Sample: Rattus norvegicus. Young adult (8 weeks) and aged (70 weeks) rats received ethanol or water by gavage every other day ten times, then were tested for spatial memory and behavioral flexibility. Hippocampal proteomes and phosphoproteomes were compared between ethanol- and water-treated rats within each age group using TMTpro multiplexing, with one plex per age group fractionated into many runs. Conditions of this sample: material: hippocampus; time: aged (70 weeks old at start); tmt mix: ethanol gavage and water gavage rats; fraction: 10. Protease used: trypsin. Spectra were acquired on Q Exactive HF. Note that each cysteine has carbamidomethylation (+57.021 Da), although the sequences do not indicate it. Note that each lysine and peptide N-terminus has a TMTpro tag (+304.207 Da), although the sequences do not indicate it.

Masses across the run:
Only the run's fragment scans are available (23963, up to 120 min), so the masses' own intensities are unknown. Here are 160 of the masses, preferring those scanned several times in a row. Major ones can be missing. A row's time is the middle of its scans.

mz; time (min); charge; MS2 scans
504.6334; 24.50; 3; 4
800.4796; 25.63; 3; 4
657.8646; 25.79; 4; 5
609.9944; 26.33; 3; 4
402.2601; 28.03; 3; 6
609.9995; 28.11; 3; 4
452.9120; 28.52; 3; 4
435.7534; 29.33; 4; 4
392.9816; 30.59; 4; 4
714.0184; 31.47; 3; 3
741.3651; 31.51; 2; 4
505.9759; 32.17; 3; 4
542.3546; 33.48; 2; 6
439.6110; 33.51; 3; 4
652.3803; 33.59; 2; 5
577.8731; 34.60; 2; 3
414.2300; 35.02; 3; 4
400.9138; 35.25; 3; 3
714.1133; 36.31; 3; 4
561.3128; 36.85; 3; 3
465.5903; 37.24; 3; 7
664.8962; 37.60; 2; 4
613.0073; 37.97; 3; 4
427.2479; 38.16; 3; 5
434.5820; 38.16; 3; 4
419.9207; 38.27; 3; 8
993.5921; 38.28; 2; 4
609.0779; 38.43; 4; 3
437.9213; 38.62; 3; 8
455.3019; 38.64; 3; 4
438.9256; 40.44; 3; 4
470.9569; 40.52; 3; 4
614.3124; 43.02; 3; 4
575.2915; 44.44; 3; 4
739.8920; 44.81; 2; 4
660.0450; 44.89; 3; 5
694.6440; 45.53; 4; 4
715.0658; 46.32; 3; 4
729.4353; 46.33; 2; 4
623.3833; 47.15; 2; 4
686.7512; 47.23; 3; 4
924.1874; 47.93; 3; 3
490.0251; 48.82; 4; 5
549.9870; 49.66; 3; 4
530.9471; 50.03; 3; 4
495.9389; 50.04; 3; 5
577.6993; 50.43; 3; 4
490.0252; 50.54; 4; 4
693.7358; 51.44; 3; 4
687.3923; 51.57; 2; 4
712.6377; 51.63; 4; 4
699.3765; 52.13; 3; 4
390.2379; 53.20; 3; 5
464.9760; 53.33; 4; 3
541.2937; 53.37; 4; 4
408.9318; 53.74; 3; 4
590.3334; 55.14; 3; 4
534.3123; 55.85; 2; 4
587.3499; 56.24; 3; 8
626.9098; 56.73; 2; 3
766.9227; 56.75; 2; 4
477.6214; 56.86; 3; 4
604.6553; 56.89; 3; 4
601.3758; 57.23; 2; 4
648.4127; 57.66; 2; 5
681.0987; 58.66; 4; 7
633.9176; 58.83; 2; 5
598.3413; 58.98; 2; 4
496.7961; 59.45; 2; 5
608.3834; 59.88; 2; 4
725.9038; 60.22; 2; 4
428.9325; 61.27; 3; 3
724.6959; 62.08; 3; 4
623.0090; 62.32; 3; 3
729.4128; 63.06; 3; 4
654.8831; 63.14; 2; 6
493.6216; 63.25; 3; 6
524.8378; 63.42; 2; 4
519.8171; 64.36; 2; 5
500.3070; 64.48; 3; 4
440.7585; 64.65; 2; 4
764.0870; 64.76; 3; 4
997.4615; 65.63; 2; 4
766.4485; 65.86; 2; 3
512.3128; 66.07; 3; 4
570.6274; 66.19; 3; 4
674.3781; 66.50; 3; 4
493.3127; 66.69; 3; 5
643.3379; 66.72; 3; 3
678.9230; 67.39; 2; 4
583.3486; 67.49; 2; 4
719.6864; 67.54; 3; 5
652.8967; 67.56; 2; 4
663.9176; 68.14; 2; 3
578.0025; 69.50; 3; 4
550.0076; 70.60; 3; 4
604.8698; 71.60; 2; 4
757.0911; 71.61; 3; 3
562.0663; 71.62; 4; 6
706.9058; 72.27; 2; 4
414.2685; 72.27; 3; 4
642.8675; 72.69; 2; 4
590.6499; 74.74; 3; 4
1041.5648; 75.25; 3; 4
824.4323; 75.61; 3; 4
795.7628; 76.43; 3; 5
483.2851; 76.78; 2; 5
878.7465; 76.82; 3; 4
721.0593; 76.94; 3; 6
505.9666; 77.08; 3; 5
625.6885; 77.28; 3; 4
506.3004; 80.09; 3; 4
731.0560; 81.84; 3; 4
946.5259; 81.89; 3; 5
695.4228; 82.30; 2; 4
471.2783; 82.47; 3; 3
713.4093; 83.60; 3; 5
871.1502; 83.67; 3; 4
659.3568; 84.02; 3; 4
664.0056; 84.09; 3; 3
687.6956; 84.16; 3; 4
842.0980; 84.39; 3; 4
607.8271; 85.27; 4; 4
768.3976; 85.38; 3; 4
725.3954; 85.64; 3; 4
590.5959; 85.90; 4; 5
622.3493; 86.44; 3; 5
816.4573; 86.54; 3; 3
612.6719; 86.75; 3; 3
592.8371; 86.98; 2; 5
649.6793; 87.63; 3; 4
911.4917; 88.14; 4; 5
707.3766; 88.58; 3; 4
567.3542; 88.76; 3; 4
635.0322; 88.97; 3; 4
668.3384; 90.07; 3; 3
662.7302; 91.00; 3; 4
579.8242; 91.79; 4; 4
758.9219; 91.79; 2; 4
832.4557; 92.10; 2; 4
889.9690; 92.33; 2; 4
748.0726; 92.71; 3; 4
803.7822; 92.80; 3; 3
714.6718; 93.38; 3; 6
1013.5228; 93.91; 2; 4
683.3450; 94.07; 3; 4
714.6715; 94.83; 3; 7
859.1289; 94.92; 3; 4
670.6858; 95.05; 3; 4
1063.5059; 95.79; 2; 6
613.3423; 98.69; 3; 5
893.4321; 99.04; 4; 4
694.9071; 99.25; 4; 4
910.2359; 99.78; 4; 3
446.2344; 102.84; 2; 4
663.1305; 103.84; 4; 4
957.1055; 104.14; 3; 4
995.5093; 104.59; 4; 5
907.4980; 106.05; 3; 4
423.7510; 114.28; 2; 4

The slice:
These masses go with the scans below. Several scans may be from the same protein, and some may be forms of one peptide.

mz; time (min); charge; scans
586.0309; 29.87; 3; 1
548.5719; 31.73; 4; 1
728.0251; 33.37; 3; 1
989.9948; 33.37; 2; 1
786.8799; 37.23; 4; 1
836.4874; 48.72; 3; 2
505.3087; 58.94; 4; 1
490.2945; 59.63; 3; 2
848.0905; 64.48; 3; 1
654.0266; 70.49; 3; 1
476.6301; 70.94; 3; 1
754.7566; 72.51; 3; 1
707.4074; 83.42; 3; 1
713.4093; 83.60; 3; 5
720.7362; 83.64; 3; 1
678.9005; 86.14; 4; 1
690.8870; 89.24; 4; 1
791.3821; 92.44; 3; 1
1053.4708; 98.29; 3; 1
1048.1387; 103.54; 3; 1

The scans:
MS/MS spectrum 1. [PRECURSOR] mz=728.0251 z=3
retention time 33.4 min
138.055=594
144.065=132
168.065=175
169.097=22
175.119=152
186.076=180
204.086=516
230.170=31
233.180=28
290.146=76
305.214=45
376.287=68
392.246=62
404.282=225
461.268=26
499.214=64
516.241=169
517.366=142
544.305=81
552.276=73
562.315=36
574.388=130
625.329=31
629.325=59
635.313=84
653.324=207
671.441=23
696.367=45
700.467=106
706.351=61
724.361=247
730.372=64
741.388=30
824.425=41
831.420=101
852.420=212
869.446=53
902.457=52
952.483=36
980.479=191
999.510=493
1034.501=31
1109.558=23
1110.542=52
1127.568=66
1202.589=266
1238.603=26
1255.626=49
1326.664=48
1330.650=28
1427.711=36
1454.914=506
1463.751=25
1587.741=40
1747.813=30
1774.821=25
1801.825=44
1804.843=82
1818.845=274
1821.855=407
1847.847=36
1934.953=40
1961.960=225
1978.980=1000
Candidate: SCTAQQPATTLPEDR, carrying O-linked sugar of composition HexNAc1 (+203.079 Da) at an undetermined site
Confidence in the match: probable, 90%
Competing matches: none in contention
Fragment annotation:
138.055=594 "HexNAc fragment oxonium"
144.065=132 "HexNAc fragment oxonium"
168.065=175 "HexNAc-2H2O oxonium"
169.097=22 "int PA"
175.119=152 "y1"
186.076=180 "HexNAc-H2O oxonium"
204.086=516 "HexNAc oxonium"
230.170=31 "?"
233.180=28 "?"
290.146=76 "y2"
305.214=45 "cleaved tag"
376.287=68 "?"
392.246=62 "b1"
404.282=225 "?"
461.268=26 "?"
499.214=64 "y4-NH3"
516.241=169 "y4"
517.366=142 "?"
544.305=81 "?"
552.276=73 "b2"
562.315=36 "?"
574.388=130 "?"
625.329=31 "a3"
629.325=59 "y5"
635.313=84 "b3-H2O"
653.324=207 "b3"
671.441=23 "?"
696.367=45 "a4"
700.467=106 "?"
706.351=61 "b4-H2O"
724.361=247 "b4"
730.372=64 "y6"
741.388=30 "?"
824.425=41 "a5"
831.420=101 "y7"
852.420=212 "b5"
869.446=53 "?"
902.457=52 "y8"
952.483=36 "a6"
980.479=191 "b6"
999.510=493 "y9"
1034.501=31 "?"
1109.558=23 "y10-H2O"
1110.542=52 "y10-NH3"
1127.568=66 "y10"
1202.589=266 "?"
1238.603=26 "y11-NH3"
1255.626=49 "y11"
1326.664=48 "y12"
1330.650=28 "?"
1427.711=36 "y13"
1454.914=506 "?"
1463.751=25 "b11"
1587.741=40 "y14"
1747.813=30 "?"
1774.821=25 "?"
1801.825=44 "?"
1804.843=82 "?"
1818.845=274 "?"
1821.855=407 "?"
1847.847=36 "?"
1934.953=40 "?"
1961.960=225 "?"
1978.980=1000 "Y0"

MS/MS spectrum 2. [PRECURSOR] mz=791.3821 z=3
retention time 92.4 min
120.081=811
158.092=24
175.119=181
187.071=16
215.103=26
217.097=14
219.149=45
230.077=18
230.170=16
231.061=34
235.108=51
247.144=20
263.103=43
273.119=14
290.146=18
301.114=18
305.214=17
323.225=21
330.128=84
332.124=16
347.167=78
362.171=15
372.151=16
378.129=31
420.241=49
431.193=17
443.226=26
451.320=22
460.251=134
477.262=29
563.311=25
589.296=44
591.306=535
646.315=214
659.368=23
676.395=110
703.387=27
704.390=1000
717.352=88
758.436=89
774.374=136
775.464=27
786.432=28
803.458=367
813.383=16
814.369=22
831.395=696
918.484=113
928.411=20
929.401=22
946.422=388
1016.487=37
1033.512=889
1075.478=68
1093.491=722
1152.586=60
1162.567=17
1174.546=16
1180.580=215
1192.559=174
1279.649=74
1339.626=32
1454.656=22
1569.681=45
Candidate: DGNLVDDFVFDGGAGEIGDR
Confidence in the match: confident, 99%
Competing matches: none in contention
Fragment annotation:
120.081=811 "immonium F"
158.092=24 "y1-NH3"
175.119=181 "y1"
187.071=16 "int GE"
215.103=26 "int VD"
217.097=14 "?"
219.149=45 "int FV-CO"
230.077=18 "int DGG"
230.170=16 "?"
231.061=34 "int DD"
235.108=51 "int DF-CO"
247.144=20 "int FV"
263.103=43 "int DF"
273.119=14 "y2-NH3"
290.146=18 "y2"
301.114=18 "int DGGA"
305.214=17 "cleaved tag"
323.225=21 "?"
330.128=84 "int VDD"
332.124=16 "?"
347.167=78 "y3"
362.171=15 "int DFV"
372.151=16 "?"
378.129=31 "int DDF"
420.241=49 "b1"
431.193=17 "?"
443.226=26 "y4-NH3"
451.320=22 "?"
460.251=134 "y4"
477.262=29 "b2"
563.311=25 "a3"
589.296=44 "y5"
591.306=535 "b3"
646.315=214 "y6"
659.368=23 "?"
676.395=110 "a4"
703.387=27 "?"
704.390=1000 "b4"
717.352=88 "y7"
758.436=89 "?"
774.374=136 "y8"
775.464=27 "a5"
786.432=28 "b5-NH3"
803.458=367 "b5"
813.383=16 "y9-H2O"
814.369=22 "y9-NH3"
831.395=696 "y9"
918.484=113 "b6"
928.411=20 "y10-H2O"
929.401=22 "y10-NH3"
946.422=388 "y10"
1016.487=37 "b7-NH3"
1033.512=889 "b7"
1075.478=68 "y11-H2O"
1093.491=722 "y11"
1152.586=60 "a8"
1162.567=17 "b8-H2O"
1174.546=16 "y12-H2O"
1180.580=215 "b8"
1192.559=174 "y12"
1279.649=74 "b9"
1339.626=32 "y13"
1454.656=22 "y14"
1569.681=45 "y15"

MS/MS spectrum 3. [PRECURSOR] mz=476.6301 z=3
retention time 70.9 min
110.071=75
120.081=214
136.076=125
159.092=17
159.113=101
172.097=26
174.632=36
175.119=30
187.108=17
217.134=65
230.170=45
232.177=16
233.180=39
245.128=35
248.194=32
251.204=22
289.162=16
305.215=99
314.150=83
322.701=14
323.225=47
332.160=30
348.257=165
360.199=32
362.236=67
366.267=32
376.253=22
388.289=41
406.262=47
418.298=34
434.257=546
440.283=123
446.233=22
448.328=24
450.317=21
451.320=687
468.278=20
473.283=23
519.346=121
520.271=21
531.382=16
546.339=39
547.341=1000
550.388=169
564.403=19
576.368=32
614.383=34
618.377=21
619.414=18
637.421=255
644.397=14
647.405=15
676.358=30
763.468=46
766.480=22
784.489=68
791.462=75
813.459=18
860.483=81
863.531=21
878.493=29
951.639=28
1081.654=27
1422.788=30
Candidate: EIPFSVK
Confidence in the match: probable, 90%
Competing matches: ELPFSVK (unlikely, 10%)
The sequence fits with Ile and with Leu.
Fragment annotation for the first candidate:
110.071=75 "?"
120.081=214 "immonium F"
136.076=125 "?"
159.092=17 "?"
159.113=101 "int SV-CO"
172.097=26 "?"
174.632=36 "?"
175.119=30 "?"
187.108=17 "int SV"
217.134=65 "int PF-CO"
230.170=45 "?"
232.177=16 "?"
233.180=39 "?"
245.128=35 "int PF"
248.194=32 "?"
251.204=22 "?"
289.162=16 "?"
305.215=99 "cleaved tag"
314.150=83 "int PFS-H2O"
322.701=14 "?"
323.225=47 "?"
332.160=30 "int PFS"
348.257=165 "?"
360.199=32 "?"
362.236=67 "?"
366.267=32 "?"
376.253=22 "?"
388.289=41 "?"
406.262=47 "a1"
418.298=34 "?"
434.257=546 "b1"
440.283=123 "?"
446.233=22 "?"
448.328=24 "?"
450.317=21 "?"
451.320=687 "y1"
468.278=20 "?"
473.283=23 "?"
519.346=121 "a2"
520.271=21 "?"
531.382=16 "?"
546.339=39 "?"
547.341=1000 "b2"
550.388=169 "y2"
564.403=19 "?"
576.368=32 "?"
614.383=34 "?"
618.377=21 "?"
619.414=18 "y3-H2O"
637.421=255 "y3"
644.397=14 "b3"
647.405=15 "?"
676.358=30 "?"
763.468=46 "a4"
766.480=22 "y4-H2O"
784.489=68 "y4"
791.462=75 "b4"
813.459=18 "?"
860.483=81 "b5-H2O"
863.531=21 "y5-H2O"
878.493=29 "b5"
951.639=28 "?"
1081.654=27 "?"
1422.788=30 "?"

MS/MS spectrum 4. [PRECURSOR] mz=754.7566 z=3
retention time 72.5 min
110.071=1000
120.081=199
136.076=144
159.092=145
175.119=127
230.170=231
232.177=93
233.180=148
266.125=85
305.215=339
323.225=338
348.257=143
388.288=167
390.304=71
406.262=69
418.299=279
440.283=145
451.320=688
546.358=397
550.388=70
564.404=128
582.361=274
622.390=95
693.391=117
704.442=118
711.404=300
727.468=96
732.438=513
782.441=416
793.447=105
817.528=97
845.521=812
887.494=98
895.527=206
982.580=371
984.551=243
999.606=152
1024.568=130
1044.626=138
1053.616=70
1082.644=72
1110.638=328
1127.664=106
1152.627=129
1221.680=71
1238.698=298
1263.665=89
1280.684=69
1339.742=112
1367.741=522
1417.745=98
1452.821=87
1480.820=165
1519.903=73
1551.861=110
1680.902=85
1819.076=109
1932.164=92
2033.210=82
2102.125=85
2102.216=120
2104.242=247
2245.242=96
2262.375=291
Candidate: LQWLHQQELAEMK
Confidence in the match: confident, 99%
Competing matches: none in contention
Fragment annotation:
110.071=1000 "immonium H"
120.081=199 "?"
136.076=144 "?"
159.092=145 "immonium W"
175.119=127 "?"
230.170=231 "?"
232.177=93 "?"
233.180=148 "?"
266.125=85 "int HQ"
305.215=339 "cleaved tag"
323.225=338 "?"
348.257=143 "?"
388.288=167 "?"
390.304=71 "a1"
406.262=69 "?"
418.299=279 "b1"
440.283=145 "?"
451.320=688 "y1"
546.358=397 "b2"
550.388=70 "?"
564.404=128 "?"
582.361=274 "y2"
622.390=95 "?"
693.391=117 "y3-H2O"
704.442=118 "a3"
711.404=300 "y3"
727.468=96 "?"
732.438=513 "b3"
782.441=416 "y4"
793.447=105 "?"
817.528=97 "a4"
845.521=812 "b4"
887.494=98 "?"
895.527=206 "y5"
982.580=371 "b5"
984.551=243 "?"
999.606=152 "?"
1024.568=130 "y6"
1044.626=138 "?"
1053.616=70 "?"
1082.644=72 "a6"
1110.638=328 "b6"
1127.664=106 "?"
1152.627=129 "y7"
1221.680=71 "b7-NH3"
1238.698=298 "b7"
1263.665=89 "y8-NH3"
1280.684=69 "y8"
1339.742=112 "a8"
1367.741=522 "b8"
1417.745=98 "y9"
1452.821=87 "a9"
1480.820=165 "b9"
1519.903=73 "?"
1551.861=110 "b10"
1680.902=85 "b11"
1819.076=109 "?"
1932.164=92 "?"
2033.210=82 "?"
2102.125=85 "?"
2102.216=120 "?"
2104.242=247 "?"
2245.242=96 "?"
2262.375=291 "?"

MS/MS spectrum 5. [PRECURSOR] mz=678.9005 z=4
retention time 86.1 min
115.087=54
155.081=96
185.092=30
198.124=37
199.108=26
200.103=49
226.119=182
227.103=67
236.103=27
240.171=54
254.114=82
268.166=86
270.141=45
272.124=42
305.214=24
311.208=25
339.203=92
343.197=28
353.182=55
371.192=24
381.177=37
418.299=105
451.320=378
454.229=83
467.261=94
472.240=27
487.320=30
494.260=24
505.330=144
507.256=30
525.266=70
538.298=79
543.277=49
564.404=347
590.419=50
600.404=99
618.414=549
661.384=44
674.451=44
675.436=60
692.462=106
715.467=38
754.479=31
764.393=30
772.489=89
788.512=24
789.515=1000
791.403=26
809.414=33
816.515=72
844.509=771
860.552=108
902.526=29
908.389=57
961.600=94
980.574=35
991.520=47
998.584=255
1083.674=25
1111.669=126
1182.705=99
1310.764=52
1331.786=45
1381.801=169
Candidate: ISLPEPGLAQAPSSVTAPQIK
Confidence in the match: confident, 99%
Competing matches: none in contention
Fragment annotation:
115.087=54 "?"
155.081=96 "int PG"
185.092=30 "int PS"
198.124=37 "int PQ-CO"
199.108=26 "int PE-CO"
200.103=49 "int AQ"
226.119=182 "int PQ"
227.103=67 "int PE"
236.103=27 "?"
240.171=54 "?"
254.114=82 "int PSS-H2O"
268.166=86 "int PGL"
270.141=45 "?"
272.124=42 "int PSS"
305.214=24 "cleaved tag"
311.208=25 "?"
339.203=92 "int PQI"
343.197=28 "?"
353.182=55 "?"
371.192=24 "int PSSV"
381.177=37 "int PEPG"
418.299=105 "b1"
451.320=378 "y1"
454.229=83 "?"
467.261=94 "int PGLAQ"
472.240=27 "int PSSVT"
487.320=30 "b2-H2O"
494.260=24 "int PEPGL"
505.330=144 "b2"
507.256=30 "?"
525.266=70 "?"
538.298=79 "int PGLAQA"
543.277=49 "int PSSVTA"
564.404=347 "y2"
590.419=50 "a3"
600.404=99 "b3-H2O"
618.414=549 "b3"
661.384=44 "?"
674.451=44 "y3-H2O"
675.436=60 "y3-NH3"
692.462=106 "y3"
715.467=38 "b4"
754.479=31 "?"
764.393=30 "?"
772.489=89 "y4-NH3"
788.512=24 "?"
789.515=1000 "y4"
791.403=26 "?"
809.414=33 "?"
816.515=72 "a5"
844.509=771 "b5"
860.552=108 "y5"
902.526=29 "?"
908.389=57 "?"
961.600=94 "y6"
980.574=35 "b7-H2O"
991.520=47 "?"
998.584=255 "b7"
1083.674=25 "a8"
1111.669=126 "b8"
1182.705=99 "b9"
1310.764=52 "b10"
1331.786=45 "y10"
1381.801=169 "b11"

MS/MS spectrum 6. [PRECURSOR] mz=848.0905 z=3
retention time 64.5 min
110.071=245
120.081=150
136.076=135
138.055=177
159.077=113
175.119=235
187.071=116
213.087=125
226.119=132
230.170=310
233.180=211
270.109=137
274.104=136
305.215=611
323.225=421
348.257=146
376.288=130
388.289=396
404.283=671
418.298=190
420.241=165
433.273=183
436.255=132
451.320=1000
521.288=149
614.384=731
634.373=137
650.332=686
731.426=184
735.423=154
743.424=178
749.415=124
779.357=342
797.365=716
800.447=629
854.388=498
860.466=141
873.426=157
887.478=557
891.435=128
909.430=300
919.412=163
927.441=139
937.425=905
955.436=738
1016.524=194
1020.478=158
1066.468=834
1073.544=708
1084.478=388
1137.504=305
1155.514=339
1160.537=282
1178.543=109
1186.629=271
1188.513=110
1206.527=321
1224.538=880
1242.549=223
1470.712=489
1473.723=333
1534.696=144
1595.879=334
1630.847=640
Candidate: DTEM[+15.9949]GTEASILGESGEYK selected as M+1
Confidence in the match: confident, 99%
Competing matches: none in contention
Fragment annotation:
110.071=245 "?"
120.081=150 "?"
136.076=135 "immonium Y"
138.055=177 "?"
159.077=113 "int GT"
175.119=235 "?"
187.071=116 "int GE"
213.087=125 "?"
226.119=132 "?"
230.170=310 "?"
233.180=211 "?"
270.109=137 "?"
274.104=136 "int GES"
305.215=611 "cleaved tag"
323.225=421 "?"
348.257=146 "?"
376.288=130 "?"
388.289=396 "?"
404.283=671 "?"
418.298=190 "?"
420.241=165 "b1"
433.273=183 "?"
436.255=132 "?"
451.320=1000 "y1"
521.288=149 "b2"
614.384=731 "y2"
634.373=137 "?"
650.332=686 "b3"
731.426=184 "?"
735.423=154 "?"
743.424=178 "y3"
749.415=124 "?"
779.357=342 "b4-H2O"
797.365=716 "b4"
800.447=629 "y4"
854.388=498 "b5"
860.466=141 "?"
873.426=157 "?"
887.478=557 "y5"
891.435=128 "b6-CH4SO"
909.430=300 "?"
919.412=163 "?"
927.441=139 "a6"
937.425=905 "b6-H2O"
955.436=738 "b6"
1016.524=194 "y6"
1020.478=158 "b7-CH4SO"
1066.468=834 "b7-H2O"
1073.544=708 "y7"
1084.478=388 "b7"
1137.504=305 "b8-H2O"
1155.514=339 "b8"
1160.537=282 "?"
1178.543=109 "b9-CH4SO"
1186.629=271 "y8"
1188.513=110 "?"
1206.527=321 "?"
1224.538=880 "b9-H2O"
1242.549=223 "b9"
1470.712=489 "?"
1473.723=333 "?"
1534.696=144 "?"
1595.879=334 "?"
1630.847=640 "?"

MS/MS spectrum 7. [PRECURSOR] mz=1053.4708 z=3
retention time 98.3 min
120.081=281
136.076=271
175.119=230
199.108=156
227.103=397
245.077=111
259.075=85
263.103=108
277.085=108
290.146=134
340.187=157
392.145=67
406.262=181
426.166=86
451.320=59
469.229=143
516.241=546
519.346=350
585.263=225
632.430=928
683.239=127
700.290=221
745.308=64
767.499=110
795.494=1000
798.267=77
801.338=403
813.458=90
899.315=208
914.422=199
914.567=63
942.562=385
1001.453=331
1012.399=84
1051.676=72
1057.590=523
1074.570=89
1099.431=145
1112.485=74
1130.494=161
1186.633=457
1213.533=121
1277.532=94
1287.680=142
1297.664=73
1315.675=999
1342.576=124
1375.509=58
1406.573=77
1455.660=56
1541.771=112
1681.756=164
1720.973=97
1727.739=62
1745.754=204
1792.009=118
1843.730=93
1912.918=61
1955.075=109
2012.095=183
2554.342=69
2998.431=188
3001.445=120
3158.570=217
Candidate: TILYFDEEPELEM[+15.9949]ESLTDS[+79.9663]PEDR
Confidence in the match: confident, 99%
Competing matches: none in contention
Fragment annotation:
120.081=281 "immonium F"
136.076=271 "immonium Y"
175.119=230 "y1"
199.108=156 "int EP-CO"
227.103=397 "int EP"
245.077=111 "int DE"
259.075=85 "int EM[+15.9949]-H2O"
263.103=108 "int FD"
277.085=108 "int EM[+15.9949]"
290.146=134 "y2"
340.187=157 "int PEL"
392.145=67 "int FDE"
406.262=181 "b1"
426.166=86 "int YFD"
451.320=59 "?"
469.229=143 "int EPEL"
516.241=546 "y4"
519.346=350 "b2"
585.263=225 "y5-H3PO4"
632.430=928 "b3"
683.239=127 "y5"
700.290=221 "y6-H3PO4"
745.308=64 "int PELEM[+15.9949]E"
767.499=110 "a4"
795.494=1000 "b4"
798.267=77 "y6"
801.338=403 "y7-H3PO4"
813.458=90 "?"
899.315=208 "y7"
914.422=199 "y8-H3PO4"
914.567=63 "a5"
942.562=385 "b5"
1001.453=331 "y9-H3PO4"
1012.399=84 "y8"
1051.676=72 "?"
1057.590=523 "b6"
1074.570=89 "?"
1099.431=145 "y9"
1112.485=74 "?"
1130.494=161 "y10-H3PO4"
1186.633=457 "b7"
1213.533=121 "?"
1277.532=94 "y11-H3PO4"
1287.680=142 "a8"
1297.664=73 "b8-H2O"
1315.675=999 "b8"
1342.576=124 "?"
1375.509=58 "y11"
1406.573=77 "y12-H3PO4"
1455.660=56 "?"
1541.771=112 "b10"
1681.756=164 "?"
1720.973=97 "?"
1727.739=62 "?"
1745.754=204 "y15-H3PO4"
1792.009=118 "?"
1843.730=93 "y15"
1912.918=61 "b13-H2O"
1955.075=109 "?"
2012.095=183 "?"
2554.342=69 "?"
2998.431=188 "?"
3001.445=120 "?"
3158.570=217 "?"

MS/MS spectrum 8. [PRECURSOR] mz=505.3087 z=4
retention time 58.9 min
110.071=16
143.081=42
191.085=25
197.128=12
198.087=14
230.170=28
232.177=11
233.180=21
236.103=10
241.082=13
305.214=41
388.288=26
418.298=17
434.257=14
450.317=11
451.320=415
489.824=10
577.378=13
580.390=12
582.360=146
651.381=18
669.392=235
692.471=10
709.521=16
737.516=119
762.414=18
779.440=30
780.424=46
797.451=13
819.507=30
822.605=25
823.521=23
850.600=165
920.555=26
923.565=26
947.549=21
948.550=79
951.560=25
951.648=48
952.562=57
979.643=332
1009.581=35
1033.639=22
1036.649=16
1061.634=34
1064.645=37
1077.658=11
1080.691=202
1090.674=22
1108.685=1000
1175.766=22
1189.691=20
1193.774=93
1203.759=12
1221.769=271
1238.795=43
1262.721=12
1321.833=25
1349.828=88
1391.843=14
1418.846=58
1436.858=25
Candidate: KLEELQSMK
Confidence in the match: confident, 99%
Competing matches: none in contention
Fragment annotation:
110.071=16 "?"
143.081=42 "?"
191.085=25 "?"
197.128=12 "?"
198.087=14 "?"
230.170=28 "?"
232.177=11 "?"
233.180=21 "?"
236.103=10 "?"
241.082=13 "?"
305.214=41 "cleaved tag"
388.288=26 "?"
418.298=17 "?"
434.257=14 "?"
450.317=11 "?"
451.320=415 "y1"
489.824=10 "?"
577.378=13 "?"
580.390=12 "?"
582.360=146 "y2"
651.381=18 "y3-H2O"
669.392=235 "y3"
692.471=10 "?"
709.521=16 "a1"
737.516=119 "b1"
762.414=18 "?"
779.440=30 "y4-H2O"
780.424=46 "y4-NH3"
797.451=13 "y4"
819.507=30 "?"
822.605=25 "a2"
823.521=23 "?"
850.600=165 "b2"
920.555=26 "?"
923.565=26 "?"
947.549=21 "?"
948.550=79 "?"
951.560=25 "?"
951.648=48 "a3"
952.562=57 "?"
979.643=332 "b3"
1009.581=35 "?"
1033.639=22 "?"
1036.649=16 "?"
1061.634=34 "?"
1064.645=37 "?"
1077.658=11 "?"
1080.691=202 "a4"
1090.674=22 "b4-H2O"
1108.685=1000 "b4"
1175.766=22 "?"
1189.691=20 "?"
1193.774=93 "a5"
1203.759=12 "b5-H2O"
1221.769=271 "b5"
1238.795=43 "?"
1262.721=12 "?"
1321.833=25 "a6"
1349.828=88 "b6"
1391.843=14 "?"
1418.846=58 "b7-H2O"
1436.858=25 "b7"

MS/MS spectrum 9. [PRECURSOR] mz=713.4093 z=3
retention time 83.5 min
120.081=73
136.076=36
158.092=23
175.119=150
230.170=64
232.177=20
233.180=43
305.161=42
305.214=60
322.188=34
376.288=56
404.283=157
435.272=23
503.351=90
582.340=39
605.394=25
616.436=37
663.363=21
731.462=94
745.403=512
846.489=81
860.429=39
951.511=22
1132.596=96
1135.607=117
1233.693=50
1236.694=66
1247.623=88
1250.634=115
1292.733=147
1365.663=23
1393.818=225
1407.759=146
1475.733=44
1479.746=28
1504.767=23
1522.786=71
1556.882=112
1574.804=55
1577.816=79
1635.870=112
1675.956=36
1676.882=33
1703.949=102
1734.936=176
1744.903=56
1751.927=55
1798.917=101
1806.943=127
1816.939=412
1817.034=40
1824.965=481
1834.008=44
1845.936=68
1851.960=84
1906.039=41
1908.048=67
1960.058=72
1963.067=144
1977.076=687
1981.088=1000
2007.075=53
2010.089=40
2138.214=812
Candidate: VVLDDKDYFLFR
Confidence in the match: confident, 99%
Competing matches: none in contention
Fragment annotation:
120.081=73 "immonium F"
136.076=36 "immonium Y"
158.092=23 "y1-NH3"
175.119=150 "y1"
230.170=64 "?"
232.177=20 "?"
233.180=43 "?"
305.161=42 "y2-NH3"
305.214=60 "cleaved tag"
322.188=34 "y2"
376.288=56 "a1"
404.283=157 "b1"
435.272=23 "y3"
503.351=90 "b2"
582.340=39 "y4"
605.394=25 "?"
616.436=37 "b3"
663.363=21 "int DDK"
731.462=94 "b4"
745.403=512 "y5"
846.489=81 "b5"
860.429=39 "y6"
951.511=22 "?"
1132.596=96 "?"
1135.607=117 "?"
1233.693=50 "?"
1236.694=66 "?"
1247.623=88 "?"
1250.634=115 "?"
1292.733=147 "y7"
1365.663=23 "?"
1393.818=225 "b7"
1407.759=146 "y8"
1475.733=44 "?"
1479.746=28 "?"
1504.767=23 "y9-H2O"
1522.786=71 "y9"
1556.882=112 "b8"
1574.804=55 "?"
1577.816=79 "?"
1635.870=112 "y10"
1675.956=36 "a9"
1676.882=33 "?"
1703.949=102 "b9"
1734.936=176 "y11"
1744.903=56 "?"
1751.927=55 "?"
1798.917=101 "?"
1806.943=127 "?"
1816.939=412 "?"
1817.034=40 "b10"
1824.965=481 "?"
1834.008=44 "?"
1845.936=68 "?"
1851.960=84 "?"
1906.039=41 "?"
1908.048=67 "?"
1960.058=72 "?"
1963.067=144 "?"
1977.076=687 "?"
1981.088=1000 "?"
2007.075=53 "?"
2010.089=40 "?"
2138.214=812 "prec"

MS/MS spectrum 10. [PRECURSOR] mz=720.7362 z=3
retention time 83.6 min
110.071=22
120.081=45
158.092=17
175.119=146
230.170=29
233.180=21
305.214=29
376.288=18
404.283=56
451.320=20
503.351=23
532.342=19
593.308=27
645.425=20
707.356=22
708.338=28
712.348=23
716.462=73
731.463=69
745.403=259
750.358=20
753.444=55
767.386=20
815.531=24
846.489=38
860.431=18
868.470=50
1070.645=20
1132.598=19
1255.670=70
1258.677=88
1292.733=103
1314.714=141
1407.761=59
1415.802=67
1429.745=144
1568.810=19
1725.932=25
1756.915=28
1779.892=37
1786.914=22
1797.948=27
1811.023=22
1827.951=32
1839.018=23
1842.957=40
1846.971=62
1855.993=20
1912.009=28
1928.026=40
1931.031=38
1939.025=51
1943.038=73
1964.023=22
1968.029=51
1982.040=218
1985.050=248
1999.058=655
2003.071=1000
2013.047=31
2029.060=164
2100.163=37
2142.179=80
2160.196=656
Relative to scan 9, this peptide measures about 21.98 Da heavier. The peaks in common include that scan's b1, b2, b4, y1, y5, y6 and y7. Shifted by that mass: that scan's b5 to 868.47, b7 to 1415.80, b9 to 1725.93, b10 to 1839.02, y8 to 1429.75.
Candidate: VVLDDKDYFLFR, carrying a sodium ion in place of a proton (+21.982 Da) at an undetermined site
Confidence in the match: probable, 90%
Competing matches: none in contention
Fragment annotation:
110.071=22 "?"
120.081=45 "immonium F"
158.092=17 "y1-NH3"
175.119=146 "y1"
230.170=29 "?"
233.180=21 "?"
305.214=29 "cleaved tag"
376.288=18 "a1"
404.283=56 "b1"
451.320=20 "?"
503.351=23 "b2"
532.342=19 "?"
593.308=27 "?"
645.425=20 "?"
707.356=22 "?"
708.338=28 "?"
712.348=23 "?"
716.462=73 "?"
731.463=69 "b4"
745.403=259 "y5"
750.358=20 "?"
753.444=55 "?"
767.386=20 "?"
815.531=24 "?"
846.489=38 "?"
860.431=18 "y6"
868.470=50 "b5"
1070.645=20 "?"
1132.598=19 "?"
1255.670=70 "?"
1258.677=88 "?"
1292.733=103 "y7"
1314.714=141 "?"
1407.761=59 "?"
1415.802=67 "b7"
1429.745=144 "y8"
1568.810=19 "?"
1725.932=25 "b9"
1756.915=28 "y11"
1779.892=37 "?"
1786.914=22 "?"
1797.948=27 "?"
1811.023=22 "a10"
1827.951=32 "?"
1839.018=23 "b10"
1842.957=40 "?"
1846.971=62 "?"
1855.993=20 "?"
1912.009=28 "?"
1928.026=40 "?"
1931.031=38 "?"
1939.025=51 "?"
1943.038=73 "?"
1964.023=22 "?"
1968.029=51 "?"
1982.040=218 "?"
1985.050=248 "?"
1999.058=655 "?"
2003.071=1000 "?"
2013.047=31 "?"
2029.060=164 "?"
2100.163=37 "?"
2142.179=80 "?"
2160.196=656 "prec"

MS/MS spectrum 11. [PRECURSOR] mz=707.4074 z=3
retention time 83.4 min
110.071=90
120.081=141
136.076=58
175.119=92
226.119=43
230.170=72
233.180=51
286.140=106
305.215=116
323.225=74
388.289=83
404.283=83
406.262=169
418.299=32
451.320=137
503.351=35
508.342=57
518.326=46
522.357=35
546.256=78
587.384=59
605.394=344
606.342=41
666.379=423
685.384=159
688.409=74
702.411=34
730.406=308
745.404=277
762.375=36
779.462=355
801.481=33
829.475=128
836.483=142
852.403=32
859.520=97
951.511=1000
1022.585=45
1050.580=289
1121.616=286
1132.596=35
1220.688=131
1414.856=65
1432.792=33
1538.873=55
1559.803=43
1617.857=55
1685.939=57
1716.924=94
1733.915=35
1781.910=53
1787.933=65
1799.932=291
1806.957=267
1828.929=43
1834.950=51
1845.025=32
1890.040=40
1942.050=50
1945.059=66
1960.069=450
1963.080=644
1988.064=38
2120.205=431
Candidate: VVLDDKD[-18.0106]YFLFR
Confidence in the match: unlikely, 15%
Competing matches: VVLD[-18.0106]DKDYFLFR (unlikely, 10%); VVLDD[-18.0106]KDYFLFR (unlikely, 10%); anything else (likely, 65%)
The peaks do not settle the modification site.
Fragment annotation for the first candidate:
110.071=90 "?"
120.081=141 "immonium F"
136.076=58 "immonium Y"
175.119=92 "y1"
226.119=43 "?"
230.170=72 "?"
233.180=51 "?"
286.140=106 "?"
305.215=116 "cleaved tag"
323.225=74 "?"
388.289=83 "?"
404.283=83 "b1"
406.262=169 "?"
418.299=32 "?"
451.320=137 "?"
503.351=35 "b2"
508.342=57 "?"
518.326=46 "?"
522.357=35 "?"
546.256=78 "?"
587.384=59 "?"
605.394=344 "?"
606.342=41 "?"
666.379=423 "?"
685.384=159 "?"
688.409=74 "b7++"
702.411=34 "?"
730.406=308 "?"
745.404=277 "y5"
762.375=36 "?"
779.462=355 "?"
801.481=33 "?"
829.475=128 "?"
836.483=142 "?"
852.403=32 "?"
859.520=97 "?"
951.511=1000 "?"
1022.585=45 "?"
1050.580=289 "?"
1121.616=286 "?"
1132.596=35 "?"
1220.688=131 "?"
1414.856=65 "?"
1432.792=33 "?"
1538.873=55 "b8"
1559.803=43 "?"
1617.857=55 "y10"
1685.939=57 "b9"
1716.924=94 "y11"
1733.915=35 "?"
1781.910=53 "?"
1787.933=65 "?"
1799.932=291 "?"
1806.957=267 "?"
1828.929=43 "?"
1834.950=51 "?"
1845.025=32 "?"
1890.040=40 "?"
1942.050=50 "?"
1945.059=66 "?"
1960.069=450 "?"
1963.080=644 "?"
1988.064=38 "?"
2120.205=431 "prec"

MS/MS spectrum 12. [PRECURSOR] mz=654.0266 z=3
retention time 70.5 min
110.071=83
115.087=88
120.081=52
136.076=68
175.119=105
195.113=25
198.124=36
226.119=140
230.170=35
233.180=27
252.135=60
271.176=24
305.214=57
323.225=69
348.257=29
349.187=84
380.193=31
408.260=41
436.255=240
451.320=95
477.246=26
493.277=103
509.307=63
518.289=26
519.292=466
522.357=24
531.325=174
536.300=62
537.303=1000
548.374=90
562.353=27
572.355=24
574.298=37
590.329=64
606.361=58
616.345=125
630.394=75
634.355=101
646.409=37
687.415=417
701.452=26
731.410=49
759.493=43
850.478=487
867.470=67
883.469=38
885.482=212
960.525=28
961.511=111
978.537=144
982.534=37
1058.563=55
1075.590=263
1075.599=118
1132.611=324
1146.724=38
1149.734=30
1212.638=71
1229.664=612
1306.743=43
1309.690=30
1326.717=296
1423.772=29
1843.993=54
Candidate: MTPPPGPQYGVGSVLR
Confidence in the match: confident, 99%
Competing matches: none in contention
Fragment annotation:
110.071=83 "?"
115.087=88 "?"
120.081=52 "?"
136.076=68 "immonium Y"
175.119=105 "y1"
195.113=25 "int PP"
198.124=36 "int PQ-CO"
226.119=140 "int PQ"
230.170=35 "?"
233.180=27 "?"
252.135=60 "int PPG"
271.176=24 "y2-NH3"
305.214=57 "cleaved tag"
323.225=69 "?"
348.257=29 "?"
349.187=84 "int PPPG"
380.193=31 "int PGPQ"
408.260=41 "a1"
436.255=240 "b1"
451.320=95 "?"
477.246=26 "int PPGPQ"
493.277=103 "?"
509.307=63 "a2"
518.289=26 "?"
519.292=466 "b2-H2O"
522.357=24 "?"
531.325=174 "y5"
536.300=62 "?"
537.303=1000 "b2"
548.374=90 "?"
562.353=27 "?"
572.355=24 "?"
574.298=37 "int PPPGPQ"
590.329=64 "?"
606.361=58 "a3"
616.345=125 "b3-H2O"
630.394=75 "y6"
634.355=101 "b3"
646.409=37 "?"
687.415=417 "y7"
701.452=26 "?"
731.410=49 "b4"
759.493=43 "?"
850.478=487 "y8"
867.470=67 "b6-H2O"
883.469=38 "?"
885.482=212 "b6"
960.525=28 "y9-H2O"
961.511=111 "y9-NH3"
978.537=144 "y9"
982.534=37 "b7"
1058.563=55 "y10-NH3"
1075.590=263 "y10"
1075.599=118 "?"
1132.611=324 "y11"
1146.724=38 "?"
1149.734=30 "?"
1212.638=71 "y12-NH3"
1229.664=612 "y12"
1306.743=43 "?"
1309.690=30 "y13-NH3"
1326.717=296 "y13"
1423.772=29 "y14"
1843.993=54 "?"

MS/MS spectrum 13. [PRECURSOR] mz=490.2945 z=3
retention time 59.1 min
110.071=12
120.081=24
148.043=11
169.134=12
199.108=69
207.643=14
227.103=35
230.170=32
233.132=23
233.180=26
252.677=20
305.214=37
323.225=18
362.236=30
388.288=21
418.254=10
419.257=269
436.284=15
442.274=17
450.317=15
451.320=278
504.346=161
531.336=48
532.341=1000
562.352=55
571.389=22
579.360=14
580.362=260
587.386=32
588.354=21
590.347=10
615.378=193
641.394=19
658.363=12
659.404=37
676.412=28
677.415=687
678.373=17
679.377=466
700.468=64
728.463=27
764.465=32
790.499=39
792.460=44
Candidate: GGIM[+15.9949]LPEK
Confidence in the match: confident, 99%
Competing matches: none in contention
Fragment annotation:
110.071=12 "?"
120.081=24 "?"
148.043=11 "?"
169.134=12 "?"
199.108=69 "int PE-CO"
207.643=14 "?"
227.103=35 "int PE"
230.170=32 "?"
233.132=23 "?"
233.180=26 "?"
252.677=20 "?"
305.214=37 "cleaved tag"
323.225=18 "?"
362.236=30 "b1"
388.288=21 "?"
418.254=10 "?"
419.257=269 "b2"
436.284=15 "?"
442.274=17 "?"
450.317=15 "?"
451.320=278 "y1"
504.346=161 "a3"
531.336=48 "?"
532.341=1000 "b3"
562.352=55 "y2-H2O"
571.389=22 "?"
579.360=14 "?"
580.362=260 "y2"
587.386=32 "?"
588.354=21 "?"
590.347=10 "?"
615.378=193 "b4-CH4SO"
641.394=19 "?"
658.363=12 "?"
659.404=37 "y3-H2O"
676.412=28 "?"
677.415=687 "y3"
678.373=17 "?"
679.377=466 "b4"
700.468=64 "?"
728.463=27 "b5-CH4SO"
764.465=32 "a5"
790.499=39 "y4"
792.460=44 "b5"

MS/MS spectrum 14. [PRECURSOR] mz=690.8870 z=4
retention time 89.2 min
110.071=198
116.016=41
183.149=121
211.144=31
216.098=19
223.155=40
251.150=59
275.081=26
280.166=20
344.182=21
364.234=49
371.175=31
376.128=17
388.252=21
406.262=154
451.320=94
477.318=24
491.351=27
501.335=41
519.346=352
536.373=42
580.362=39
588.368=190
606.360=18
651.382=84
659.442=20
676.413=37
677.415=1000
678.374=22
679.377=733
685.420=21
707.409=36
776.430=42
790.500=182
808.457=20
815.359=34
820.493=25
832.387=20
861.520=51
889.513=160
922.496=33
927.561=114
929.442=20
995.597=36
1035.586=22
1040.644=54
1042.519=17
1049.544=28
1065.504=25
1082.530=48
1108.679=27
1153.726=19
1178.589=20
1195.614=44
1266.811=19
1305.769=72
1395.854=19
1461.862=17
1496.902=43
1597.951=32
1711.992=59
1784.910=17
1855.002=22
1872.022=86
Candidate: TICPLCNTTELLLHIPEK
Confidence in the match: confident, 99%
Competing matches: none in contention
Fragment annotation:
110.071=198 "immonium H"
116.016=41 "?"
183.149=121 "int PL-CO"
211.144=31 "int PL"
216.098=19 "int NT"
223.155=40 "int LH-CO"
251.150=59 "int LH"
275.081=26 "int CN"
280.166=20 "?"
344.182=21 "int TEL"
364.234=49 "int LLH"
371.175=31 "int ICP"
376.128=17 "int CNT"
388.252=21 "?"
406.262=154 "b1"
451.320=94 "y1"
477.318=24 "int LLLH"
491.351=27 "a2"
501.335=41 "b2-H2O"
519.346=352 "b2"
536.373=42 "?"
580.362=39 "y2"
588.368=190 "?"
606.360=18 "?"
651.382=84 "a3"
659.442=20 "?"
676.413=37 "?"
677.415=1000 "y3"
678.374=22 "?"
679.377=733 "b3"
685.420=21 "?"
707.409=36 "?"
776.430=42 "b4"
790.500=182 "y4"
808.457=20 "?"
815.359=34 "?"
820.493=25 "?"
832.387=20 "?"
861.520=51 "a5"
889.513=160 "b5"
922.496=33 "?"
927.561=114 "y5"
929.442=20 "?"
995.597=36 "?"
1035.586=22 "?"
1040.644=54 "y6"
1042.519=17 "?"
1049.544=28 "b6"
1065.504=25 "?"
1082.530=48 "?"
1108.679=27 "?"
1153.726=19 "y7"
1178.589=20 "?"
1195.614=44 "?"
1266.811=19 "y8"
1305.769=72 "?"
1395.854=19 "y9"
1461.862=17 "?"
1496.902=43 "y10"
1597.951=32 "y11"
1711.992=59 "y12"
1784.910=17 "?"
1855.002=22 "y13-NH3"
1872.022=86 "y13"

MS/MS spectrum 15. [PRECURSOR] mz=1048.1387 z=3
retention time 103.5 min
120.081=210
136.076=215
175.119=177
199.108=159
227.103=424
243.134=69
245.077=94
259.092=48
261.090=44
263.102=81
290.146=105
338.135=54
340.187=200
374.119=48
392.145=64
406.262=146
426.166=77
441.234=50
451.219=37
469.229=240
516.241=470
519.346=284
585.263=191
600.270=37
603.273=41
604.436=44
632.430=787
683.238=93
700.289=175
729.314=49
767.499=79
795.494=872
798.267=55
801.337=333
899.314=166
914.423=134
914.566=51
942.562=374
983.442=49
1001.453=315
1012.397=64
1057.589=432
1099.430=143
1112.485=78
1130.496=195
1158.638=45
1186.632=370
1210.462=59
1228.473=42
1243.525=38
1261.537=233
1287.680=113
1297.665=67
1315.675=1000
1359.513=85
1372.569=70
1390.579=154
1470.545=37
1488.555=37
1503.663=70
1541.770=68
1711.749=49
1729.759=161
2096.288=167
Compared with scan 7, this peptide measures about 16.00 Da lighter. Recurring here: scan 7's y1, y2, y4, y5, y6, y7, y8 and y9. Moved by the same mass: scan 7's y11 to 1359.51.
Candidate: TILYFDEEPELEMESLTDS[+79.9663]PEDR
Confidence in the match: confident, 99%
Competing matches: none in contention
Fragment annotation:
120.081=210 "immonium F"
136.076=215 "immonium Y"
175.119=177 "y1"
199.108=159 "int EP-CO"
227.103=424 "int EP"
243.134=69 "int EL"
245.077=94 "int DE"
259.092=48 "int EE"
261.090=44 "int EM"
263.102=81 "int FD"
290.146=105 "y2"
338.135=54 "?"
340.187=200 "int PEL"
374.119=48 "int DEE"
392.145=64 "int FDE"
406.262=146 "b1"
426.166=77 "int YFD"
441.234=50 "?"
451.219=37 "?"
469.229=240 "int EPEL"
516.241=470 "y4"
519.346=284 "b2"
585.263=191 "y5-H3PO4"
600.270=37 "int PELEM"
603.273=41 "?"
604.436=44 "a3"
632.430=787 "b3"
683.238=93 "y5"
700.289=175 "y6-H3PO4"
729.314=49 "int PELEME"
767.499=79 "a4"
795.494=872 "b4"
798.267=55 "y6"
801.337=333 "?"
899.314=166 "y7"
914.423=134 "y8-H3PO4"
914.566=51 "a5"
942.562=374 "b5"
983.442=49 "?"
1001.453=315 "y9-H3PO4"
1012.397=64 "y8"
1057.589=432 "b6"
1099.430=143 "y9"
1112.485=78 "?"
1130.496=195 "y10-H3PO4"
1158.638=45 "a7"
1186.632=370 "b7"
1210.462=59 "y10-H2O"
1228.473=42 "y10"
1243.525=38 "?"
1261.537=233 "y11-H3PO4"
1287.680=113 "a8"
1297.665=67 "b8-H2O"
1315.675=1000 "b8"
1359.513=85 "y11"
1372.569=70 "?"
1390.579=154 "y12-H3PO4"
1470.545=37 "y12-H2O"
1488.555=37 "y12"
1503.663=70 "y13-H3PO4"
1541.770=68 "b10"
1711.749=49 "?"
1729.759=161 "y15-H3PO4"
2096.288=167 "?"

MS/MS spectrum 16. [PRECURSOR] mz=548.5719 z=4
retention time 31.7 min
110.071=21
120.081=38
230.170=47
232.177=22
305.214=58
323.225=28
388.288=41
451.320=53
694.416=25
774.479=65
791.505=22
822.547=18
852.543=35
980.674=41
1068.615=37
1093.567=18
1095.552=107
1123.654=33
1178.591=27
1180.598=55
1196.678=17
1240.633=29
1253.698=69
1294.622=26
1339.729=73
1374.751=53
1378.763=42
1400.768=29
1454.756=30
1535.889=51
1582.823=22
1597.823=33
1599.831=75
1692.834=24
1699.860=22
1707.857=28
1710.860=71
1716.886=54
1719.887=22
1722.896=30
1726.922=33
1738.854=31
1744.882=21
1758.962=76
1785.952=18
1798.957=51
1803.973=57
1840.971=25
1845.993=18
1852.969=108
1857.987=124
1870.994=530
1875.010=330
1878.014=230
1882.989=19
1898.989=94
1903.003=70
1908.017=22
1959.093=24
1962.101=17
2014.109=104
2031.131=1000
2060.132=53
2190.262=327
Candidate: KDSEQGFPSRK
Confidence in the match: probable, 90%
Competing matches: none in contention
Fragment annotation:
110.071=21 "?"
120.081=38 "immonium F"
230.170=47 "?"
232.177=22 "?"
305.214=58 "cleaved tag"
323.225=28 "?"
388.288=41 "?"
451.320=53 "y1"
694.416=25 "?"
774.479=65 "y4-NH3"
791.505=22 "y4"
822.547=18 "?"
852.543=35 "b2"
980.674=41 "?"
1068.615=37 "b4"
1093.567=18 "?"
1095.552=107 "?"
1123.654=33 "y7"
1178.591=27 "?"
1180.598=55 "?"
1196.678=17 "b5"
1240.633=29 "?"
1253.698=69 "b6"
1294.622=26 "?"
1339.729=73 "y9"
1374.751=53 "?"
1378.763=42 "?"
1400.768=29 "b7"
1454.756=30 "y10"
1535.889=51 "?"
1582.823=22 "?"
1597.823=33 "?"
1599.831=75 "?"
1692.834=24 "?"
1699.860=22 "?"
1707.857=28 "?"
1710.860=71 "?"
1716.886=54 "?"
1719.887=22 "?"
1722.896=30 "?"
1726.922=33 "?"
1738.854=31 "?"
1744.882=21 "?"
1758.962=76 "?"
1785.952=18 "?"
1798.957=51 "?"
1803.973=57 "?"
1840.971=25 "?"
1845.993=18 "?"
1852.969=108 "?"
1857.987=124 "?"
1870.994=530 "?"
1875.010=330 "?"
1878.014=230 "?"
1882.989=19 "?"
1898.989=94 "?"
1903.003=70 "?"
1908.017=22 "?"
1959.093=24 "?"
1962.101=17 "?"
2014.109=104 "?"
2031.131=1000 "?"
2060.132=53 "?"
2190.262=327 "?"

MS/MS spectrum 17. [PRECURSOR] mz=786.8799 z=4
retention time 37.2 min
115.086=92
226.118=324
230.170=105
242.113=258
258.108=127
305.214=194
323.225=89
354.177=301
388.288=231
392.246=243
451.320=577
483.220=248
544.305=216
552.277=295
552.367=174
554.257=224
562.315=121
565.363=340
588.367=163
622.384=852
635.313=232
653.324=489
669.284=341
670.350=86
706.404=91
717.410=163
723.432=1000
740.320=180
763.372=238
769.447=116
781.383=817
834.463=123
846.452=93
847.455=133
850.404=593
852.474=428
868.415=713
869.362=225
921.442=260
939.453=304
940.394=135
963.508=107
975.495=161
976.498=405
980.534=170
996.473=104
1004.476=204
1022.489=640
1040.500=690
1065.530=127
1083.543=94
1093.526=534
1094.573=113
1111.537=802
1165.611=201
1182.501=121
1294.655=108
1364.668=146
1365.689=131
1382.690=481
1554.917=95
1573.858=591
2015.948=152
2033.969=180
Candidate: SCTQSATAPQQEADAEANQETGNK
Confidence in the match: confident, 99%
Competing matches: none in contention
Fragment annotation:
115.086=92 "?"
226.118=324 "int PQ"
230.170=105 "?"
242.113=258 "?"
258.108=127 "int QE"
305.214=194 "cleaved tag"
323.225=89 "?"
354.177=301 "int PQQ"
388.288=231 "?"
392.246=243 "b1"
451.320=577 "y1"
483.220=248 "int PQQE"
544.305=216 "?"
552.277=295 "b2"
552.367=174 "?"
554.257=224 "int PQQEA"
562.315=121 "?"
565.363=340 "y2"
588.367=163 "?"
622.384=852 "y3"
635.313=232 "b3-H2O"
653.324=489 "b3"
669.284=341 "int PQQEAD"
670.350=86 "?"
706.404=91 "y4-NH3"
717.410=163 "?"
723.432=1000 "y4"
740.320=180 "?"
763.372=238 "b4-H2O"
769.447=116 "?"
781.383=817 "b4"
834.463=123 "y5-H2O"
846.452=93 "?"
847.455=133 "?"
850.404=593 "b5-H2O"
852.474=428 "y5"
868.415=713 "b5"
869.362=225 "?"
921.442=260 "b6-H2O"
939.453=304 "b6"
940.394=135 "?"
963.508=107 "y6-NH3"
975.495=161 "?"
976.498=405 "?"
980.534=170 "y6"
996.473=104 "?"
1004.476=204 "?"
1022.489=640 "b7-H2O"
1040.500=690 "b7"
1065.530=127 "?"
1083.543=94 "a8"
1093.526=534 "b8-H2O"
1094.573=113 "y7"
1111.537=802 "b8"
1165.611=201 "y8"
1182.501=121 "?"
1294.655=108 "y9"
1364.668=146 "?"
1365.689=131 "y10"
1382.690=481 "?"
1554.917=95 "?"
1573.858=591 "?"
2015.948=152 "y16-H2O"
2033.969=180 "y16"

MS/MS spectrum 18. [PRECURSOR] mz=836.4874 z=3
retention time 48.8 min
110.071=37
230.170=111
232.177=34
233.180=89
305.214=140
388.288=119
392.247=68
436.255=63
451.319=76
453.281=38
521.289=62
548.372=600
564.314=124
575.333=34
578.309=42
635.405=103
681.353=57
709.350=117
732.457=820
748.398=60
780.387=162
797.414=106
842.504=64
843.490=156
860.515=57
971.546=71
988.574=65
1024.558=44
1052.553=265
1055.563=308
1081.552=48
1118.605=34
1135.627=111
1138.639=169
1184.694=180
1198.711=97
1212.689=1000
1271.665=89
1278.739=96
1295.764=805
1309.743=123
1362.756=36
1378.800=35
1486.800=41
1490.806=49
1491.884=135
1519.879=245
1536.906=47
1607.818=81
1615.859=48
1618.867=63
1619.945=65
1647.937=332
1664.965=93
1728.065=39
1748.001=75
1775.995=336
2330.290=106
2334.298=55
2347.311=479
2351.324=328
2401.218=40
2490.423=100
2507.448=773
Candidate: SEGMAKPPLQQPSPK
Confidence in the match: confident, 99%
Competing matches: none in contention
Fragment annotation:
110.071=37 "?"
230.170=111 "?"
232.177=34 "?"
233.180=89 "?"
305.214=140 "cleaved tag"
388.288=119 "?"
392.247=68 "b1"
436.255=63 "int PPLQ"
451.319=76 "y1"
453.281=38 "?"
521.289=62 "b2"
548.372=600 "y2"
564.314=124 "int PPLQQ"
575.333=34 "?"
578.309=42 "b3"
635.405=103 "y3"
681.353=57 "a4"
709.350=117 "b4"
732.457=820 "y4"
748.398=60 "?"
780.387=162 "b5"
797.414=106 "?"
842.504=64 "y5-H2O"
843.490=156 "y5-NH3"
860.515=57 "y5"
971.546=71 "y6-NH3"
988.574=65 "y6"
1024.558=44 "?"
1052.553=265 "?"
1055.563=308 "?"
1081.552=48 "?"
1118.605=34 "?"
1135.627=111 "?"
1138.639=169 "?"
1184.694=180 "a6"
1198.711=97 "y8"
1212.689=1000 "b6"
1271.665=89 "?"
1278.739=96 "y9-NH3"
1295.764=805 "y9"
1309.743=123 "b7"
1362.756=36 "?"
1378.800=35 "?"
1486.800=41 "?"
1490.806=49 "?"
1491.884=135 "a9"
1519.879=245 "b9"
1536.906=47 "?"
1607.818=81 "?"
1615.859=48 "?"
1618.867=63 "?"
1619.945=65 "a10"
1647.937=332 "b10"
1664.965=93 "?"
1728.065=39 "y10"
1748.001=75 "a11"
1775.995=336 "b11"
2330.290=106 "?"
2334.298=55 "?"
2347.311=479 "?"
2351.324=328 "?"
2401.218=40 "?"
2490.423=100 "?"
2507.448=773 "prec"

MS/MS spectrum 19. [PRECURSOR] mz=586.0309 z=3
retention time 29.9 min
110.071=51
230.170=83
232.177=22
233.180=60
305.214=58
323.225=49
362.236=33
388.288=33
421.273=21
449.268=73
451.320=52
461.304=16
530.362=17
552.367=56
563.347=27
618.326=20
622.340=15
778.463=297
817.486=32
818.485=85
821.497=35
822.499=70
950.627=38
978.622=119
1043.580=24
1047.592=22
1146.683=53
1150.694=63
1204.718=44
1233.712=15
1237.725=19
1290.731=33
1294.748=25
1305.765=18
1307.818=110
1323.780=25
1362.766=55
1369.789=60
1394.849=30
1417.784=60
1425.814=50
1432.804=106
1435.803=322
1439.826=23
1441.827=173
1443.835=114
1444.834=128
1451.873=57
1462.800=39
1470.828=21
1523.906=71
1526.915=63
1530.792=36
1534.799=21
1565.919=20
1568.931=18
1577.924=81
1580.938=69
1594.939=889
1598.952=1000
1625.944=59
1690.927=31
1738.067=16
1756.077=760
Candidate: GSPKPETK
Confidence in the match: likely, 65%
Competing matches: anything else (unlikely, 35%)
Fragment annotation:
110.071=51 "?"
230.170=83 "?"
232.177=22 "?"
233.180=60 "?"
305.214=58 "cleaved tag"
323.225=49 "?"
362.236=33 "b1"
388.288=33 "?"
421.273=21 "a2"
449.268=73 "b2"
451.320=52 "y1"
461.304=16 "?"
530.362=17 "?"
552.367=56 "y2"
563.347=27 "?"
618.326=20 "?"
622.340=15 "?"
778.463=297 "y4"
817.486=32 "?"
818.485=85 "?"
821.497=35 "?"
822.499=70 "?"
950.627=38 "a4"
978.622=119 "b4"
1043.580=24 "?"
1047.592=22 "?"
1146.683=53 "?"
1150.694=63 "?"
1204.718=44 "b6"
1233.712=15 "?"
1237.725=19 "?"
1290.731=33 "?"
1294.748=25 "?"
1305.765=18 "b7"
1307.818=110 "y6"
1323.780=25 "?"
1362.766=55 "?"
1369.789=60 "?"
1394.849=30 "y7"
1417.784=60 "?"
1425.814=50 "?"
1432.804=106 "?"
1435.803=322 "?"
1439.826=23 "?"
1441.827=173 "?"
1443.835=114 "?"
1444.834=128 "?"
1451.873=57 "?"
1462.800=39 "?"
1470.828=21 "?"
1523.906=71 "?"
1526.915=63 "?"
1530.792=36 "?"
1534.799=21 "?"
1565.919=20 "?"
1568.931=18 "?"
1577.924=81 "?"
1580.938=69 "?"
1594.939=889 "?"
1598.952=1000 "?"
1625.944=59 "?"
1690.927=31 "?"
1738.067=16 "?"
1756.077=760 "prec"

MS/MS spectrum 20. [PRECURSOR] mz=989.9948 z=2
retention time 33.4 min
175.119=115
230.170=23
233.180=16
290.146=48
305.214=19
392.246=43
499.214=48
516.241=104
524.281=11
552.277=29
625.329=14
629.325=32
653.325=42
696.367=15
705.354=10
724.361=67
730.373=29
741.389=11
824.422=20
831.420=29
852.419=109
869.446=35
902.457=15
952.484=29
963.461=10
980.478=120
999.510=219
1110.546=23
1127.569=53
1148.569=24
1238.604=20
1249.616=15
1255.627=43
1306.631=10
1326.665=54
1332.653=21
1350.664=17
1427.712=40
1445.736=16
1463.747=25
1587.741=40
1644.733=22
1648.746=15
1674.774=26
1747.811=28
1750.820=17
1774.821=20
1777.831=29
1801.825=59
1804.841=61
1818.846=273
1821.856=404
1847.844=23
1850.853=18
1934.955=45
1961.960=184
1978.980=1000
Candidate: SCTAQQPATTLPEDR
Confidence in the match: confident, 99%
Competing matches: none in contention
Fragment annotation:
175.119=115 "y1"
230.170=23 "?"
233.180=16 "?"
290.146=48 "y2"
305.214=19 "cleaved tag"
392.246=43 "b1"
499.214=48 "y4-NH3"
516.241=104 "y4"
524.281=11 "a2"
552.277=29 "b2"
625.329=14 "a3"
629.325=32 "y5"
653.325=42 "b3"
696.367=15 "a4"
705.354=10 "y13-H2O++"
724.361=67 "b4"
730.373=29 "y6"
741.389=11 "?"
824.422=20 "a5"
831.420=29 "y7"
852.419=109 "b5"
869.446=35 "?"
902.457=15 "y8"
952.484=29 "a6"
963.461=10 "b6-NH3"
980.478=120 "b6"
999.510=219 "y9"
1110.546=23 "y10-NH3"
1127.569=53 "y10"
1148.569=24 "b8"
1238.604=20 "y11-NH3"
1249.616=15 "b9"
1255.627=43 "y11"
1306.631=10 "?"
1326.665=54 "y12"
1332.653=21 "b10-H2O"
1350.664=17 "b10"
1427.712=40 "y13"
1445.736=16 "b11-H2O"
1463.747=25 "b11"
1587.741=40 "y14"
1644.733=22 "?"
1648.746=15 "?"
1674.774=26 "?"
1747.811=28 "?"
1750.820=17 "?"
1774.821=20 "?"
1777.831=29 "?"
1801.825=59 "?"
1804.841=61 "?"
1818.846=273 "?"
1821.856=404 "?"
1847.844=23 "?"
1850.853=18 "?"
1934.955=45 "?"
1961.960=184 "?"
1978.980=1000 "prec"

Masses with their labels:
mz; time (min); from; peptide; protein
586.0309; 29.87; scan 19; GSPKPETK (uncertain); Pclo, if the peptide is right
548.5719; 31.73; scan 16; KDSEQGFPSRK; Pclo
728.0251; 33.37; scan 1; SCTAQQPATTLPEDR plus O-linked sugar of composition HexNAc1 (+203.079 Da), site not determined; Pclo
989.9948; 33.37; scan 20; SCTAQQPATTLPEDR; Pclo
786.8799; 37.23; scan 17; SCTQSATAPQQEADAEANQETGNK; Zmynd8
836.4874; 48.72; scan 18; SEGMAKPPLQQPSPK; Pclo
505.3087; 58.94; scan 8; KLEELQSMK; Pclo
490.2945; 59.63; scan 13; GGIM[+15.9949]LPEK; Hspe1
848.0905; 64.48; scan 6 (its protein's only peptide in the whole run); DTEM[+15.9949]GTEASILGESGEYK selected as M+1; Ptrh2 (rests on one peptide)
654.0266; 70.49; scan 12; MTPPPGPQYGVGSVLR; a variant or close relative of Pclo
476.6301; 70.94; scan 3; EIPFSVK; Zmynd8
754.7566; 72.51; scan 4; LQWLHQQELAEMK; Zmynd8
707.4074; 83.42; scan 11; VVLDDKD[-18.0106]YFLFR (only a guess); Hspe1, if the peptide is right
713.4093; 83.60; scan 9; VVLDDKDYFLFR; Hspe1
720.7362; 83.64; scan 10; VVLDDKDYFLFR with a sodium ion in place of a proton (+21.982 Da); the site is not settled; Hspe1
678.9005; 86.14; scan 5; ISLPEPGLAQAPSSVTAPQIK; Pclo
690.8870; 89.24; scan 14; TICPLCNTTELLLHIPEK; Pclo
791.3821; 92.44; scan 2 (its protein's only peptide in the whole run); DGNLVDDFVFDGGAGEIGDR; L2hgdh (rests on one peptide)
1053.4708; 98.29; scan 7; TILYFDEEPELEM[+15.9949]ESLTDS[+79.9663]PEDR; Pclo
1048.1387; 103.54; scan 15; TILYFDEEPELEMESLTDS[+79.9663]PEDR; Pclo

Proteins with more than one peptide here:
- Scans 1, 5, 7, 8, 12, 14, 15, 16, 18 and 20: 8 peptides of Protein piccolo (Pclo, Q9JKS6) or of its close relatives. Scan 19 may belong here too.
- Scans 3, 4 and 17: 3 peptides of Zinc finger, MYND-type containing 8 (Zmynd8, A0A8I5XZV4). These scans cover residues 358-364, 1011-1023 and 1102-1125 of its 1267 residues.
- Scans 9, 10 and 13: 2 peptides of 10 kDa heat shock protein, mitochondrial (Hspe1, P26772). These scans cover residues 29-36 and 81-92 of its 102 residues. Scan 11 may belong here too.